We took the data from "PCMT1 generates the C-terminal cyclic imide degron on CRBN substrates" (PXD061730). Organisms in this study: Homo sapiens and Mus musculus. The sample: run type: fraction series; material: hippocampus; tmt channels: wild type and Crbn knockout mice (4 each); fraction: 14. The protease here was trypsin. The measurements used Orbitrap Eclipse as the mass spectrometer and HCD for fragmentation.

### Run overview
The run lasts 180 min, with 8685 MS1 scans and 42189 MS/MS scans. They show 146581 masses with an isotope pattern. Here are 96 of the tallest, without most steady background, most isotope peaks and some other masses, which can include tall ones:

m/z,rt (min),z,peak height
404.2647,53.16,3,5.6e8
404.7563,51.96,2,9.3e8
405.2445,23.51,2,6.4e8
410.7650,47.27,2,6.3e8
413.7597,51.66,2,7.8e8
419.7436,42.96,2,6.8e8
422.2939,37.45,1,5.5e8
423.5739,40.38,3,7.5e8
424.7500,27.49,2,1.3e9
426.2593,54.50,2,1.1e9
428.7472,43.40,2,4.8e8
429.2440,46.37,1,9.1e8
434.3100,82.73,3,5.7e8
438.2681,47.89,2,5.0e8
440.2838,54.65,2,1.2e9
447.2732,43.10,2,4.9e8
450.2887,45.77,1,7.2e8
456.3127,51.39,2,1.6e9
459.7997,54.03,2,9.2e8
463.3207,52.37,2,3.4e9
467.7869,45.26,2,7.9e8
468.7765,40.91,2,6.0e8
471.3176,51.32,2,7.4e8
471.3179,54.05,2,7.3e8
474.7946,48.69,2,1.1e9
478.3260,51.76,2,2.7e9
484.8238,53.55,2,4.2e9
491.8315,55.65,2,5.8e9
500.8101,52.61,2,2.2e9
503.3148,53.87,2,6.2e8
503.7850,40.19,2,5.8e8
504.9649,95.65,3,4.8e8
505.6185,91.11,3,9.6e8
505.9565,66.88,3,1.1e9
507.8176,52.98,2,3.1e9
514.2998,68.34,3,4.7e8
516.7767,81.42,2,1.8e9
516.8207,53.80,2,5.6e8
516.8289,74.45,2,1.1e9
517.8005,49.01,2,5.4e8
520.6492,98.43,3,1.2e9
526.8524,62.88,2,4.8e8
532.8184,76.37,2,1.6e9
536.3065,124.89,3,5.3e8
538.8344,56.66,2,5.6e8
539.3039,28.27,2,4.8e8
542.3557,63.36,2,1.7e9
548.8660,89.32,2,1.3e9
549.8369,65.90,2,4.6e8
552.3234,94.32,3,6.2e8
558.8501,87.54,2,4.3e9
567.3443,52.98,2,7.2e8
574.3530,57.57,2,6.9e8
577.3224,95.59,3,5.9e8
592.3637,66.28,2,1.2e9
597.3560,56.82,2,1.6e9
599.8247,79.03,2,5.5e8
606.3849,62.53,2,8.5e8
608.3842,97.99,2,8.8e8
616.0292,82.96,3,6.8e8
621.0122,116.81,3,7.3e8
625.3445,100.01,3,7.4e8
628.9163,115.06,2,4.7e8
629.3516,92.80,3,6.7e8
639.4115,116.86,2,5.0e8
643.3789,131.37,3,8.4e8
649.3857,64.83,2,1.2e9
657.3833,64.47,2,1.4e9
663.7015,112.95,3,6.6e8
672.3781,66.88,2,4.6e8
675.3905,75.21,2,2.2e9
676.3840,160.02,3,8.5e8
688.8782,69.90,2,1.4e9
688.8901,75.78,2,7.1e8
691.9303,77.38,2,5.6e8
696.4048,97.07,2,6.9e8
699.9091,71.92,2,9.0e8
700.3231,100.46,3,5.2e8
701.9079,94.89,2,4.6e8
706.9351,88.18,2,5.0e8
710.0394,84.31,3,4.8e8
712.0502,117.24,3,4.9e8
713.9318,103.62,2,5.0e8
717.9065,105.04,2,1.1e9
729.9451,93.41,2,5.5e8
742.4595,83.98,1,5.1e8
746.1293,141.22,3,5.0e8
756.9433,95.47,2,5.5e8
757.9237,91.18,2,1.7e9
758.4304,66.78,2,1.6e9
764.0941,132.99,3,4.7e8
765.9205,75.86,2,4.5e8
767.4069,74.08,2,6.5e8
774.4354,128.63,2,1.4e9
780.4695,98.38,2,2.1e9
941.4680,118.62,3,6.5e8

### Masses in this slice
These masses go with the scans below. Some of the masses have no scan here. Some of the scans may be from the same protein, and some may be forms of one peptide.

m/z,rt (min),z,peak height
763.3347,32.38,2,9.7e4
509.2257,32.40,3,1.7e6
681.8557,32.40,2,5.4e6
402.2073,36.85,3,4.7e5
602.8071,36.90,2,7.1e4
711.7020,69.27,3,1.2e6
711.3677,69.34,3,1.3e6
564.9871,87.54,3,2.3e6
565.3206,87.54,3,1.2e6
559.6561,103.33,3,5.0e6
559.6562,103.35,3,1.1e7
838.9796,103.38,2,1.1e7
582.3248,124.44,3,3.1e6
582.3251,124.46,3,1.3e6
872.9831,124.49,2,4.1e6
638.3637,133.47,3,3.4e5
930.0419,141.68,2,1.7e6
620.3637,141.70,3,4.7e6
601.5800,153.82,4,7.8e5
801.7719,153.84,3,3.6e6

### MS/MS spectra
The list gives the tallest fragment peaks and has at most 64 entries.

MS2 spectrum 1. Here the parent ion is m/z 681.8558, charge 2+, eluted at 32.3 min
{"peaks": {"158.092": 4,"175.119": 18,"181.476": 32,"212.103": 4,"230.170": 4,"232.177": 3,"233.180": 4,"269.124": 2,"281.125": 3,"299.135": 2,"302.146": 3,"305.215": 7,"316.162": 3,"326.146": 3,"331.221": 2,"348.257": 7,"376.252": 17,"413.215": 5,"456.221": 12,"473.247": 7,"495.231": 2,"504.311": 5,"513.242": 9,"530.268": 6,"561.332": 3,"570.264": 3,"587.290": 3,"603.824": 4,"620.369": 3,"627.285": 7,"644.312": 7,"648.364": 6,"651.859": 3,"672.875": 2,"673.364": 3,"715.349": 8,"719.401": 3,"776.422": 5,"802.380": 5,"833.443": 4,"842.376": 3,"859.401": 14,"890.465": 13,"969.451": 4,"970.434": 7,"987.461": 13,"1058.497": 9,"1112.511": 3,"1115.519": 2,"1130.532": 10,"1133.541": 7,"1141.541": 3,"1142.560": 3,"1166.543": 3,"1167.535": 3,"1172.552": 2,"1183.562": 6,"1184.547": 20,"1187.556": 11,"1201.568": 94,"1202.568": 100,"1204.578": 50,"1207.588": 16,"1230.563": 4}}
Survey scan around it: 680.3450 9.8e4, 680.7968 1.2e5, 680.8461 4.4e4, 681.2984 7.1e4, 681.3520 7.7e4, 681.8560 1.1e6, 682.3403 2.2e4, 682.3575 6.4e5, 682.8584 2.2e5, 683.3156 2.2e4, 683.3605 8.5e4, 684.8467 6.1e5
Assigned peaks: y1 +R 175.119; y5 473.247; y6 +G 530.268; y7 +G 587.290; y8 +G 644.312; y9 +A 715.349; y10 +S 802.380; y11 +G 859.401; y12 +Q 987.461; b1 +(+304.21)-A 376.252; b2 +Q 504.311; b3 +G 561.332; b4 +S 648.364; b5 +A 719.401; b6 +G 776.422; b7 +G 833.443; b8 +G 890.465; y1-NH3 158.092; y3-NH3 302.146; y5-NH3 456.221; y6-NH3 513.242; y7-NH3 570.264; y8-NH3 627.285; y11-NH3 842.376; y12-H2O 969.451; y12-NH3 970.434; a1 348.257; a4 620.369; int(GGP) 212.103; int(GGGP) 269.124; int(PGGS) 299.135; cleaved tag 305.215
Top candidate: (+304.21)-AQGSAGGGPGGSR
ID confidence: very strong, 99%
Source protein: Src homology 2 domain containing F (Shf, F7AIV2)

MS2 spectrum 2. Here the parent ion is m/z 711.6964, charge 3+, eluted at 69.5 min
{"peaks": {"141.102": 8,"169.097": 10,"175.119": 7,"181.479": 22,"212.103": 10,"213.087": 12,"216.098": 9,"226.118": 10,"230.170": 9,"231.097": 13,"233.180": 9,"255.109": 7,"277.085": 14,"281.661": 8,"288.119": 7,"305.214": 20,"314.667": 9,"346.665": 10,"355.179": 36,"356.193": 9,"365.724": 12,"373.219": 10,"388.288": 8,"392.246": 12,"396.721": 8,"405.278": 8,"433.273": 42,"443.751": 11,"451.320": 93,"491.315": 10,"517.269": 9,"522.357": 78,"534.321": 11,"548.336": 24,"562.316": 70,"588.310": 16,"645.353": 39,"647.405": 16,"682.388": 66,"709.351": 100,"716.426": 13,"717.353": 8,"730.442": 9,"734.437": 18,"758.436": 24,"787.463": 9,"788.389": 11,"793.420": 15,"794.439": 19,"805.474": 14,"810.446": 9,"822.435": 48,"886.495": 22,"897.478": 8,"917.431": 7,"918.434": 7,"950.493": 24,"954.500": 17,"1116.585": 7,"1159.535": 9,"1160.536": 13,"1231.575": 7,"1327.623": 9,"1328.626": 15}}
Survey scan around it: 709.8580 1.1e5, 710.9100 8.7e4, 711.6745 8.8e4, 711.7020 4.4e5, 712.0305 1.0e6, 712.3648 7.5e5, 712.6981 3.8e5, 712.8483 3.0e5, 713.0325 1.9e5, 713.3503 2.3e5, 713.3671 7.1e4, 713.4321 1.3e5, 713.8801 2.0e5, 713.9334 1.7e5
Assigned peaks: y1 +R 175.119; y3 +PT 373.219; y6 +GSA 588.310; y7 +E 717.353; y8 +A 788.389; y9 +E 917.431; b1 +(+304.21)-S 392.246; b2 +V 491.315; b3 +G 548.336; b4 +V 647.405; b5 +S 734.437; b6 +A 805.474; y3-NH3 356.193; b5-H2O 716.426; b6-H2O 787.463; cleaved tag 305.214; y9 isotope 918.434
Top candidate: (+304.21)-SVGVSAPAGGQ(+0.98)EAEGSAPTR
ID confidence: moderate, 80%
Next best: (+304.21)-SVGVSAPAGGQEAEGSAPTR via the M+1 peak - very weak, 5%; anything else - very weak, 15%
The extra dalton could be deamidation or an isotope peak.
Source protein: Megakaryocyte-associated tyrosine-protein kinase (Matk, P41242)

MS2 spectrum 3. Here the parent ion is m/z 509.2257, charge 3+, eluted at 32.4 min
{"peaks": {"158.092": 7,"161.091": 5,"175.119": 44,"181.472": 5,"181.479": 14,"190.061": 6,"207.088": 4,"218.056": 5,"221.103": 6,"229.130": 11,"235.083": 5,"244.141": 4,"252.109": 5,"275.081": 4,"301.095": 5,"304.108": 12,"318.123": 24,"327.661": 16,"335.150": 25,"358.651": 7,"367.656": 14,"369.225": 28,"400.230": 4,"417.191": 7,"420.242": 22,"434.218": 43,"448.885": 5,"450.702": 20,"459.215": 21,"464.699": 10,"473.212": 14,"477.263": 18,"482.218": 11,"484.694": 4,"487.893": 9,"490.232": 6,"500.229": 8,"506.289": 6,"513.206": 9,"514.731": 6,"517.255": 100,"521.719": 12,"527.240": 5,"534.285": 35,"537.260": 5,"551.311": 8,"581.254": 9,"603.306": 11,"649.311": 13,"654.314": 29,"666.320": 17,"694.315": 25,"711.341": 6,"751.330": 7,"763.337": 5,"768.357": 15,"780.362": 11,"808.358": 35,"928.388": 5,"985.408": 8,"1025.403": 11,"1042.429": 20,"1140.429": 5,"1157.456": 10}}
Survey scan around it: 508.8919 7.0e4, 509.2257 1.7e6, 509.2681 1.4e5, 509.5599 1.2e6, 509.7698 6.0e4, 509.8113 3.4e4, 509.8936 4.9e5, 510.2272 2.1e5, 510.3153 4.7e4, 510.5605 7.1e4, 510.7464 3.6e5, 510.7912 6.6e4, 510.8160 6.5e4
Assigned peaks: y1 +R 175.119; y2 +C(+57.02) 335.150; y3 +V 434.218; y4 +M(+15.99) 581.254; b1 +(+304.21)-D 420.242; b2 +G 477.263; b3 +G 534.285; b4 +C(+57.02) 694.315; b5 +N 808.358; b6^2+ +H 473.212; y1-NH3 158.092; y2-NH3 318.123; y3-NH3 417.191; y4-CH4SO 517.255; y5-CH4SO 654.314; y6-CH4SO 768.357; y8-CH4SO 985.408; y9-CH4SO 1042.429; b6-NH3 928.388; b6-NH3^2+ 464.699; a3 506.289; a4 666.320; a5 780.362; precursor-CH4SO^3+ 487.893; precursor^2+ 763.337; int(GGC(+57.02)) 275.081
Top candidate: (+304.21)-DGGC(+57.02)NHM(+15.99)VC(+57.02)R
ID confidence: very strong, 99%
Source protein: E3 ubiquitin-protein ligase ARIH1 (Arih1, Q9Z1K5)

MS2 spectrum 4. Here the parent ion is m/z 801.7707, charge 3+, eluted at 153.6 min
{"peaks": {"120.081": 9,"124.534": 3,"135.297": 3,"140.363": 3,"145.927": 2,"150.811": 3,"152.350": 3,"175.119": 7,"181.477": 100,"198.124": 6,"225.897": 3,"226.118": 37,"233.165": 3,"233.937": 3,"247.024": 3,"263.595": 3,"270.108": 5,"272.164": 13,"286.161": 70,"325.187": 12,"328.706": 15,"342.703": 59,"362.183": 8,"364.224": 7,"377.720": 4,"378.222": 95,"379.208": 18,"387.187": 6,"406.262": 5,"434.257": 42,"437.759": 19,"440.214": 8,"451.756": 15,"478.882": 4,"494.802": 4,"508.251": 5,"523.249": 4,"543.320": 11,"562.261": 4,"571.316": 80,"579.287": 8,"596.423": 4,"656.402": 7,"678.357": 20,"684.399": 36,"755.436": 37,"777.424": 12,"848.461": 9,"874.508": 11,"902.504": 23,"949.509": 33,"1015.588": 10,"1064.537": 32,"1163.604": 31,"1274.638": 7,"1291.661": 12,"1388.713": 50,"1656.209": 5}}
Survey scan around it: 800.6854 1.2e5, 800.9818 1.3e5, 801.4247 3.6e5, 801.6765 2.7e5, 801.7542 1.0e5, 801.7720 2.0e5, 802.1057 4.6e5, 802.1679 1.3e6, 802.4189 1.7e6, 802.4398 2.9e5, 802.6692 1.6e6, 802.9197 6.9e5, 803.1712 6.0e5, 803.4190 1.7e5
Assigned peaks: y1 +R 175.119; y3 +FG 379.208; y4 +E 508.251; y5 +A 579.287; y6 +V 678.357; y7 +V 777.424; y8 +A 848.461; y9 +T 949.509; y10 +D 1064.537; y11 +V 1163.604; y12 +Q 1291.661; y13 +P 1388.713; b1 +(+304.21)-E 434.257; b2 +H 571.316; b2^2+ 286.161; b3 +L 684.399; b3^2+ 342.703; b4 +A 755.436; b4^2+ 378.222; b5 +F 902.504; b5^2+ 451.756; b6 +L 1015.588; y3-NH3 362.183; y5-NH3 562.261; y12-NH3 1274.638; a1 406.262; a2 543.320; a3 656.402; a5 874.508; int(PQ-CO) 198.124; int(PQ) 226.118; int(PQV) 325.187; int(VDTA) 387.187; int(PQVD) 440.214; F immonium 120.081
Top candidate: (+304.21)-EHLAFLPQVDTAVVAEFGR
ID confidence: very strong, 99%
Source protein: COMM domain-containing protein 2 (Commd2, Q8BXC6)

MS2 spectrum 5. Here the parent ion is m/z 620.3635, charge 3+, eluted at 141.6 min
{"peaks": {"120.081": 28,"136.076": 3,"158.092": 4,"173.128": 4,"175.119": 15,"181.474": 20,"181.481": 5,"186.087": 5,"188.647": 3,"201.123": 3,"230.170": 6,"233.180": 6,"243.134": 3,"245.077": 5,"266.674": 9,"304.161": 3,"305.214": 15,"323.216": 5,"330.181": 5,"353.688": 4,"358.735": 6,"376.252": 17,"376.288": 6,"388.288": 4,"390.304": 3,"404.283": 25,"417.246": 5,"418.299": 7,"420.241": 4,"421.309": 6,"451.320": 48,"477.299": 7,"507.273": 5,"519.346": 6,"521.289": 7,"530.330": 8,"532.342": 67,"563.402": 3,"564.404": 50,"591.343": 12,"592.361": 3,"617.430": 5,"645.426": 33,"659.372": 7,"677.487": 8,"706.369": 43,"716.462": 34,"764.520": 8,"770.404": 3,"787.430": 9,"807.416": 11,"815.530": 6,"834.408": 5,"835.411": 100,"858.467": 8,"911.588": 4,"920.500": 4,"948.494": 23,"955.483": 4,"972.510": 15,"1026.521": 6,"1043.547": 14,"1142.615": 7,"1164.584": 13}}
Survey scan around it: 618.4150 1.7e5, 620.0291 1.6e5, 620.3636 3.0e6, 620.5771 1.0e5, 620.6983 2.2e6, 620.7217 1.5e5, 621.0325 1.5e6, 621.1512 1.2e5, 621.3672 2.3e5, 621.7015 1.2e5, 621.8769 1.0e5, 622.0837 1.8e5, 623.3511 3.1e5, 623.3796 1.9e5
Assigned peaks: y1 +K(+304.21) 451.320; y2 +L 564.404; y3 +I 677.487; y4 +S 764.520; y5 +F 911.588; b1 +(+304.21)-A 376.252; b2 +T 477.299; b3 +N 591.343; b4 +D 706.369; b5 +E 835.411; b6 +I 948.494; b8-H2O 1164.584; a5 807.416; a6 920.500; int(SI-CO) 173.128; int(SI) 201.123; int(EI) 243.134; int(DE) 245.077; F immonium 120.081; cleaved tag 305.214
Top candidate: (+304.21)-ATNDEIFSILK(+304.21)
ID confidence: very strong, 99%
Source protein: Nuclear cap-binding protein subunit 1 (Ncbp1, Q3UYV9)

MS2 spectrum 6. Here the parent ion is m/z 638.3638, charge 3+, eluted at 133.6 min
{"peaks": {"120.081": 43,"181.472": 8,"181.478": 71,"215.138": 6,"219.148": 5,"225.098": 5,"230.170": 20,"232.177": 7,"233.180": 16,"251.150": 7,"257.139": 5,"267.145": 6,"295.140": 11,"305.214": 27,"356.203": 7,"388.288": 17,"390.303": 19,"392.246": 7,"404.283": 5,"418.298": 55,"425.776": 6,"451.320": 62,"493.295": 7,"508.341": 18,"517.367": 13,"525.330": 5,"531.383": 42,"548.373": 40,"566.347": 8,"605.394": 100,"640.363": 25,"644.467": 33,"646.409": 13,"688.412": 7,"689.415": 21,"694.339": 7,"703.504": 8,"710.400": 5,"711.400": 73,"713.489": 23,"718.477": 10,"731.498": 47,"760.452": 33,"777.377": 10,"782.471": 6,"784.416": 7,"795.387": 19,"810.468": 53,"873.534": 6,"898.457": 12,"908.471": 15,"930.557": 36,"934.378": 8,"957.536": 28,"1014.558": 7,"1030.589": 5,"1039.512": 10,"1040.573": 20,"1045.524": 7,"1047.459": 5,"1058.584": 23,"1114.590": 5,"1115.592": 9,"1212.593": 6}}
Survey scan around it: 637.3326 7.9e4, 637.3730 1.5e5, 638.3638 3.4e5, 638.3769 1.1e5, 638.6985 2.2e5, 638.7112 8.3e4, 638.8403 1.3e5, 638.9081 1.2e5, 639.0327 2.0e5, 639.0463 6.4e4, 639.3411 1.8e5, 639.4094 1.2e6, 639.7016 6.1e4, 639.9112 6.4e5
Assigned peaks: y1 +K(+304.21) 451.320; y2 +D 566.347; y3 +W(+31.99) 784.416; y4 +N 898.457; y5 +F 1045.524; b1 +(+304.21)-I 418.298; b2 +L 531.383; b3 +L 644.467; b4 +S 731.498; b4-H2O 713.489; b5-H2O^2+ 425.776; a1 390.303; a4 703.504; F immonium 120.081; cleaved tag 305.214
Top candidate: (+304.21)-ILLSHFNW(+31.99)DK(+304.21)
ID confidence: strong, 90%
Source protein: E3 ubiquitin-protein ligase ARIH1 (Arih1, Q9Z1K5)

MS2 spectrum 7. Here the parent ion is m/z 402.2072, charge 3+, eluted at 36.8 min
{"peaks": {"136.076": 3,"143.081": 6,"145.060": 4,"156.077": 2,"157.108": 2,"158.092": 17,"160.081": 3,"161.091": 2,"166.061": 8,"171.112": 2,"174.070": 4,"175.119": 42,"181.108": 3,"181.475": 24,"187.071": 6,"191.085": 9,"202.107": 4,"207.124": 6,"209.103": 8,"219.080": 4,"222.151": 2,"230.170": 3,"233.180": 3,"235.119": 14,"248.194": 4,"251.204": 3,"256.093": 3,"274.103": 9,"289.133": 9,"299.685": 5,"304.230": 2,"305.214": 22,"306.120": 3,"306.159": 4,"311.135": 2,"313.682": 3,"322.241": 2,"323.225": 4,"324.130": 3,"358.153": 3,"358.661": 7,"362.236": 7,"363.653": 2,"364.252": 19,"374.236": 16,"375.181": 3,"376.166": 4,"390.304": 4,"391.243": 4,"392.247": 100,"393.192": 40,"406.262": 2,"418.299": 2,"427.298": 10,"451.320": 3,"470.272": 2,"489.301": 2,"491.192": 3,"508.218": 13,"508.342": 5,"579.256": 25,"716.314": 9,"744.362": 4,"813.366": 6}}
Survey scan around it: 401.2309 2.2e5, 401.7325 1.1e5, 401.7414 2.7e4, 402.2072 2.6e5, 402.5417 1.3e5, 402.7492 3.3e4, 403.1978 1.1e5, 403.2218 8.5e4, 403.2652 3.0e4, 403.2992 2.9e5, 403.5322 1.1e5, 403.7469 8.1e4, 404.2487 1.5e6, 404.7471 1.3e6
Assigned peaks: y1 +R 175.119; y2 +M 306.159; y3 +S 393.192; y4 +D 508.218; y5 +A 579.256; y6 +H 716.314; y6^2+ 358.661; y7 +P 813.366; b1 +(+304.21)-S 392.247; b2 +P 489.301; b3^2+ +H 313.682; y1-H2O 157.108; y1-NH3 158.092; y2-NH3 289.133; y3-H2O 375.181; y3-NH3 376.166; y4-NH3 491.192; a1 364.252; int(HA-CO) 181.108; int(AD) 187.071; int(SM-CO) 191.085; int(PH-CO) 207.124; int(HA) 209.103; int(SM) 219.080; int(PH) 235.119; int(ADS-H2O) 256.093; int(ADS) 274.103; int(HAD) 324.130; cleaved tag 305.214
Top candidate: (+304.21)-SPHADSMR
ID confidence: very strong, 99%
Source protein: Ras-specific guanine nucleotide-releasing factor 1 (RASGRF1, Q13972, Homo sapiens)

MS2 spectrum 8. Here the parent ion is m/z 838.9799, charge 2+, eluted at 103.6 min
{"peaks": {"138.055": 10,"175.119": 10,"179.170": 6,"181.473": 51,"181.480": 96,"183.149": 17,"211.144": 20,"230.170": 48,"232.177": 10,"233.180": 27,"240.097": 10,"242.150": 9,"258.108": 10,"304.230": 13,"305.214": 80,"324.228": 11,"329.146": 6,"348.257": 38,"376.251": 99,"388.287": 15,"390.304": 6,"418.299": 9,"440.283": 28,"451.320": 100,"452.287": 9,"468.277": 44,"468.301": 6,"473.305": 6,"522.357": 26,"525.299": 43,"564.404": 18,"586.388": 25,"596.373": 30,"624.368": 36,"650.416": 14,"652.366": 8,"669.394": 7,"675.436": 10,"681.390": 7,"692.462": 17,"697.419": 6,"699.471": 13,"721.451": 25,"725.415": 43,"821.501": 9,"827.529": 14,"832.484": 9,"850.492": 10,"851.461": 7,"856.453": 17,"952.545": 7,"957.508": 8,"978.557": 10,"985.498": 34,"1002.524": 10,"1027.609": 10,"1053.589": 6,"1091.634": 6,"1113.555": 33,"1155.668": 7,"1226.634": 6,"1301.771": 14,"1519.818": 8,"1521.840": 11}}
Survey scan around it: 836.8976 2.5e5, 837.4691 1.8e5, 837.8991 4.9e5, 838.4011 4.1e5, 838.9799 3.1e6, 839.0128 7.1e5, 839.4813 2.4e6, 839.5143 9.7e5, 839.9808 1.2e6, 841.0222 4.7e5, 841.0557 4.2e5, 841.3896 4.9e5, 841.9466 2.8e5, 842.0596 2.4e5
Assigned peaks: y1 +K(+304.21) 451.320; y2 +I 564.404; y3 +Q 692.462; y4 +E 821.501; y5 +M 952.545; y6 +T 1053.589; b1 +(+304.21)-Y 468.277; b2 +G 525.299; b3 +V 624.368; b4 +T 725.415; b5 +M 856.453; b6 +E 985.498; b7 +Q 1113.555; b8 +I 1226.634; y3-NH3 675.436; a1 440.283; a3 596.373; a4 697.419; a6 957.508; cleaved tag 305.214
Top candidate: (+304.21)-YGVTMEQIK(+304.21)
ID confidence: very strong, 99%
Source protein: LysM and putative peptidoglycan-binding domain-containing protein 1 (Lysmd1, Q9D0E3) (or a close relative)

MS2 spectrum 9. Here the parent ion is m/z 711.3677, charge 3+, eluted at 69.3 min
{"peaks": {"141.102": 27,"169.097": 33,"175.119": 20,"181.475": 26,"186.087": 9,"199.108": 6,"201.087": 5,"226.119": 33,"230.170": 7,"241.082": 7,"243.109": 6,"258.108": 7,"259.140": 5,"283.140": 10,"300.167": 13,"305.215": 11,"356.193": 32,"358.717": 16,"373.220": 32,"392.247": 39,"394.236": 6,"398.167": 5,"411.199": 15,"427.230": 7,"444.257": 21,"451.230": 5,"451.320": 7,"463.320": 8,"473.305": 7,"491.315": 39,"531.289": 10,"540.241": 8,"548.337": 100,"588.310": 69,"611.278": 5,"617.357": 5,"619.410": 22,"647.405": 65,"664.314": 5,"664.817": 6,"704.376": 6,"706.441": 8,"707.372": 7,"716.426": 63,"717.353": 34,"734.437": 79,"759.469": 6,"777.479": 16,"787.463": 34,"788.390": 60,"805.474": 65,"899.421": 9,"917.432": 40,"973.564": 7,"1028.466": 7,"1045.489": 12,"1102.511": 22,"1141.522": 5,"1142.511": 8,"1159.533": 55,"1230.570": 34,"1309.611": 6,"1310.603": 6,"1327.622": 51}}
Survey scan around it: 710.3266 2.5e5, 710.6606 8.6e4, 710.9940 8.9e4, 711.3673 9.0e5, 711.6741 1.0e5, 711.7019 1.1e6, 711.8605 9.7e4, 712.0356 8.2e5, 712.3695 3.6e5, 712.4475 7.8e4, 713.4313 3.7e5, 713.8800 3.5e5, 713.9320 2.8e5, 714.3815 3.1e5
Assigned peaks: y1 +R 175.119; y3 +PT 373.220; y4 +A 444.257; y5 +S 531.289; y6 +G 588.310; y7 +E 717.353; y8 +A 788.390; y9 +E 917.432; y10 +Q 1045.489; y11 +G 1102.511; y12 +G 1159.533; y13 +A 1230.570; y14 +P 1327.622; y14^2+ 664.314; b1 +(+304.21)-S 392.247; b2 +V 491.315; b3 +G 548.337; b4 +V 647.405; b5 +S 734.437; b6 +A 805.474; b8 +PA 973.564; y2-NH3 259.140; y3-NH3 356.193; y4-NH3 427.230; y9-H2O 899.421; y10-NH3 1028.466; y12-H2O 1141.522; y12-NH3 1142.511; y14-H2O 1309.611; y14-NH3 1310.603; b2-H2O 473.305; b5-H2O 716.426; b6-H2O 787.463; a2 463.320; a4 619.410; a5 706.441; a6 777.479; int(AP-CO) 141.102; int(AP) 169.097; int(GQ) 186.087; int(PT) 199.108; int(EA) 201.087; int(PAG) 226.119; int(GGQ) 243.109; int(QE) 258.108; int(PAGG) 283.140; int(PAGGQ) 411.199; int(PAGGQE) 540.241; cleaved tag 305.215; y14^2+ isotope 664.817
Top candidate: (+304.21)-SVGVSAPAGGQEAEGSAPTR
ID confidence: very strong, 99%
Source protein: Megakaryocyte-associated tyrosine-protein kinase (Matk, P41242)

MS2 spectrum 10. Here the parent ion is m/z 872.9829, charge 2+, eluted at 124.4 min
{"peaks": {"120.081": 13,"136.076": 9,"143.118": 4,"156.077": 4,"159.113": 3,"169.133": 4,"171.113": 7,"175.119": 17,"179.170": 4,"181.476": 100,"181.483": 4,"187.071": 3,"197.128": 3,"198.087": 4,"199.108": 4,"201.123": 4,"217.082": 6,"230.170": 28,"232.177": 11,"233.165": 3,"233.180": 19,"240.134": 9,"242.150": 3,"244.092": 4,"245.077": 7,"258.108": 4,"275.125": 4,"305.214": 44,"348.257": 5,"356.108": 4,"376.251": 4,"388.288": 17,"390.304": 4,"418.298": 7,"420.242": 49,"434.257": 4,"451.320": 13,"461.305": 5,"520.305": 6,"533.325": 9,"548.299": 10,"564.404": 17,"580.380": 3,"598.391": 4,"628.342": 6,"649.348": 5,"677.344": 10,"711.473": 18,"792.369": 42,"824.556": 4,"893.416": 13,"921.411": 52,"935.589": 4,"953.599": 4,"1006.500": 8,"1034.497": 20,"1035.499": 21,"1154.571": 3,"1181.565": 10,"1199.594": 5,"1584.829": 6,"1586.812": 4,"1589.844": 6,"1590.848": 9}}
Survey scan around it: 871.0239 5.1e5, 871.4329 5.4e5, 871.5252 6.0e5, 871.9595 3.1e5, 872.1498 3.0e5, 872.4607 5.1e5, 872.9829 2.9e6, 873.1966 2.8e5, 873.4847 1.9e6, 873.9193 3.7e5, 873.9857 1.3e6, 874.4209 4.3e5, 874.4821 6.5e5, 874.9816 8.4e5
Assigned peaks: y2 +K(+304.21)L 564.404; y3 +F 711.473; y4 +I 824.556; y5 +E 953.599; b1 +(+304.21)-D 420.242; b2 +Q 548.299; b3 +E 677.344; b4 +D 792.369; b5 +E 921.411; b6 +I 1034.497; b7 +F 1181.565; y5-H2O 935.589; a2 520.305; a3 649.348; a5 893.416; a6 1006.500; F immonium 120.081; cleaved tag 305.214; b6 isotope 1035.499
Top candidate: (+304.21)-DQEDEIFK(+304.21)L
ID confidence: very strong, 99%
Source protein: LysM and putative peptidoglycan-binding domain-containing protein 1 (Lysmd1, Q9D0E3)

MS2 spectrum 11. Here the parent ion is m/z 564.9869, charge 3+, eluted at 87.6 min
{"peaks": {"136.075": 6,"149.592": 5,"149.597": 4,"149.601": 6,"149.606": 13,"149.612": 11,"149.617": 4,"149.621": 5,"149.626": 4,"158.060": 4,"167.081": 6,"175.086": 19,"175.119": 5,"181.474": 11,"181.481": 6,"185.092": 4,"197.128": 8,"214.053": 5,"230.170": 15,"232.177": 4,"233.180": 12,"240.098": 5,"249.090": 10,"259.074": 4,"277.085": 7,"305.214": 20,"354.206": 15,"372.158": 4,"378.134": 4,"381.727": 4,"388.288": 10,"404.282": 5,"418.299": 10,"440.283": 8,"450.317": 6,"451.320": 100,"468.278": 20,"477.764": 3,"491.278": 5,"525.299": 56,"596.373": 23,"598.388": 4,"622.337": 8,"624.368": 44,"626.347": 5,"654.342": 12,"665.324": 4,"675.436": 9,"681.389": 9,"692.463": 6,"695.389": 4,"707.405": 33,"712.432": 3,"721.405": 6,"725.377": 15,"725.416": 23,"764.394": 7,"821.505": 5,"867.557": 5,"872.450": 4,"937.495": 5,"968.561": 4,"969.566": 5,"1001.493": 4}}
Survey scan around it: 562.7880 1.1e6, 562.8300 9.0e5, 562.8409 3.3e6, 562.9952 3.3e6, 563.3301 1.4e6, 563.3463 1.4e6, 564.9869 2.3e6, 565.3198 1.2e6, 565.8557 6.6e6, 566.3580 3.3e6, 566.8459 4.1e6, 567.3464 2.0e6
Against scan 8, this peptide measures about 15.99 Da heavier. Shared peaks include that scan's b1, b2, b3, b4, y1, y3 and y4. Moved by the same mass: that scan's b5 to 872.450, b6 to 1001.493.
Assigned peaks: y1 +K(+304.21) 451.320; y3 +QI 692.463; y4 +E 821.505; b1 +(+304.21)-Y 468.278; b2 +G 525.299; b3 +V 624.368; b4 +T 725.416; b5 +M(+15.99) 872.450; b6 +E 1001.493; y3-NH3 675.436; b4-H2O 707.405; b6-CH4SO 937.495; a1 440.283; a3 596.373; int(TM(+15.99)) 249.090; int(M(+15.99)E-H2O) 259.074; int(M(+15.99)E) 277.085; int(TM(+15.99)E) 378.134; Y immonium 136.075; cleaved tag 305.214
Top candidate: (+304.21)-YGVTM(+15.99)EQIK(+304.21)
ID confidence: very strong, 99%
Source protein: LysM and putative peptidoglycan-binding domain-containing protein 1 (Lysmd1, Q9D0E3) (or a close relative)

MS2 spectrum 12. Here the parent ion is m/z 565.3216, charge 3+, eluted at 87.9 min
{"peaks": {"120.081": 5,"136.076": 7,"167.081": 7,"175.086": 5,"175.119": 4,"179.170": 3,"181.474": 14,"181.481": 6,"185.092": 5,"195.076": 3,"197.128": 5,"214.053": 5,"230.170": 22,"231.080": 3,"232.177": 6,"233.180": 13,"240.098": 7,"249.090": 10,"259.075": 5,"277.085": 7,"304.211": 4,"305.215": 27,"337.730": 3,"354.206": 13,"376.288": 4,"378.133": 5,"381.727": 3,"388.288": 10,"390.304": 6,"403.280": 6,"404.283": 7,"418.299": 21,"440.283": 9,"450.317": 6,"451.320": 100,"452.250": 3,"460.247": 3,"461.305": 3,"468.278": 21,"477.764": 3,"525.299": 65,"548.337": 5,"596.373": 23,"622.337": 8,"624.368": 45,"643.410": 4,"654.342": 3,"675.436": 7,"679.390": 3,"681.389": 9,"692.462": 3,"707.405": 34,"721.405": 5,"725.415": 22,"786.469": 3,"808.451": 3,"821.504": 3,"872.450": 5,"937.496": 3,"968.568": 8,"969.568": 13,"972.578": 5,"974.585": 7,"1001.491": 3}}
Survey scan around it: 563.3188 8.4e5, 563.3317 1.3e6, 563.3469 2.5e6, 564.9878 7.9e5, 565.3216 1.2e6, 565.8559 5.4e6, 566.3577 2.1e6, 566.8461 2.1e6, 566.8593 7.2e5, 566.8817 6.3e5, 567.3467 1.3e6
Assigned peaks: y1 +K(+304.21) 451.320; y3 +QI 692.462; y4 +E 821.504; b1 +(+304.21)-Y 468.278; b2 +G 525.299; b3 +V 624.368; b4 +T 725.415; b5 +M(+15.99) 872.450; b6 +E 1001.491; y3-NH3 675.436; b4-H2O 707.405; b5-CH4SO 808.451; b6-CH4SO 937.496; a1 440.283; a3 596.373; int(TM(+15.99)-H2O) 231.080; int(TM(+15.99)) 249.090; int(M(+15.99)E-H2O) 259.075; int(M(+15.99)E) 277.085; int(TM(+15.99)E) 378.133; Y immonium 136.076; cleaved tag 305.215
Top candidate: (+304.21)-YGVTM(+15.99)EQIK(+304.21) via the M+1 peak
ID confidence: very strong, 99%
Source protein: LysM and putative peptidoglycan-binding domain-containing protein 1 (Lysmd1, Q9D0E3) (or a close relative)

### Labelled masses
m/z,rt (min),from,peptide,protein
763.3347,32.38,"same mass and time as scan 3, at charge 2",(+304.21)-DGGC(+57.02)NHM(+15.99)VC(+57.02)R,Arih1
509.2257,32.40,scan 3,(+304.21)-DGGC(+57.02)NHM(+15.99)VC(+57.02)R,Arih1
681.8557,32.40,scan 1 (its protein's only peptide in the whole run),(+304.21)-AQGSAGGGPGGSR,Shf (rests on one peptide)
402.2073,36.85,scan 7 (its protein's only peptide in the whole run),(+304.21)-SPHADSMR,RASGRF1 (rests on one peptide)
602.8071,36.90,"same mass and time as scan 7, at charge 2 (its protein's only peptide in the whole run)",(+304.21)-SPHADSMR,RASGRF1 (rests on one peptide)
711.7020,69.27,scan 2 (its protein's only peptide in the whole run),(+304.21)-SVGVSAPAGGQ(+0.98)EAEGSAPTR (uncertain),Matk (rests on one peptide)
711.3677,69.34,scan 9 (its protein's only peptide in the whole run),(+304.21)-SVGVSAPAGGQEAEGSAPTR,Matk (rests on one peptide)
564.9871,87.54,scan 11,(+304.21)-YGVTM(+15.99)EQIK(+304.21),Lysmd1 (or a close relative)
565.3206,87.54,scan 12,(+304.21)-YGVTM(+15.99)EQIK(+304.21) via the M+1 peak,Lysmd1 (or a close relative)
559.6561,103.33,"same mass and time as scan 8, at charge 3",(+304.21)-YGVTMEQIK(+304.21),Lysmd1 (or a close relative)
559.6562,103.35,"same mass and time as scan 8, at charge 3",(+304.21)-YGVTMEQIK(+304.21),Lysmd1 (or a close relative)
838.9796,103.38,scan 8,(+304.21)-YGVTMEQIK(+304.21),Lysmd1 (or a close relative)
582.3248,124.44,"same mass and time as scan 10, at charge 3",(+304.21)-DQEDEIFK(+304.21)L,Lysmd1
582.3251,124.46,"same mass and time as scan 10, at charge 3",(+304.21)-DQEDEIFK(+304.21)L,Lysmd1
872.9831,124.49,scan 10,(+304.21)-DQEDEIFK(+304.21)L,Lysmd1
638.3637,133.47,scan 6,(+304.21)-ILLSHFNW(+31.99)DK(+304.21),Arih1
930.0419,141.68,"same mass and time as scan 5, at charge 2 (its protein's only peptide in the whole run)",(+304.21)-ATNDEIFSILK(+304.21),Ncbp1 (rests on one peptide)
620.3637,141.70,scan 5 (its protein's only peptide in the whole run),(+304.21)-ATNDEIFSILK(+304.21),Ncbp1 (rests on one peptide)
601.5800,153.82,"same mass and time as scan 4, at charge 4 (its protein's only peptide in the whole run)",(+304.21)-EHLAFLPQVDTAVVAEFGR,Commd2 (rests on one peptide)
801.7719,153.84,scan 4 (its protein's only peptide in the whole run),(+304.21)-EHLAFLPQVDTAVVAEFGR,Commd2 (rests on one peptide)

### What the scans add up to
- Scans 3 and 6: 2 peptides of E3 ubiquitin-protein ligase ARIH1 (Arih1, Q9Z1K5). These scans cover residues 131-140 and 352-361 of its 555 residues.
- Scans 8, 10, 11 and 12: 2 peptides of LysM and putative peptidoglycan-binding domain-containing protein 1 (Lysmd1, Q9D0E3). These scans cover residues 57-65 and 218-226 of its 226 residues. 1 of the peptides could also come from a close relative.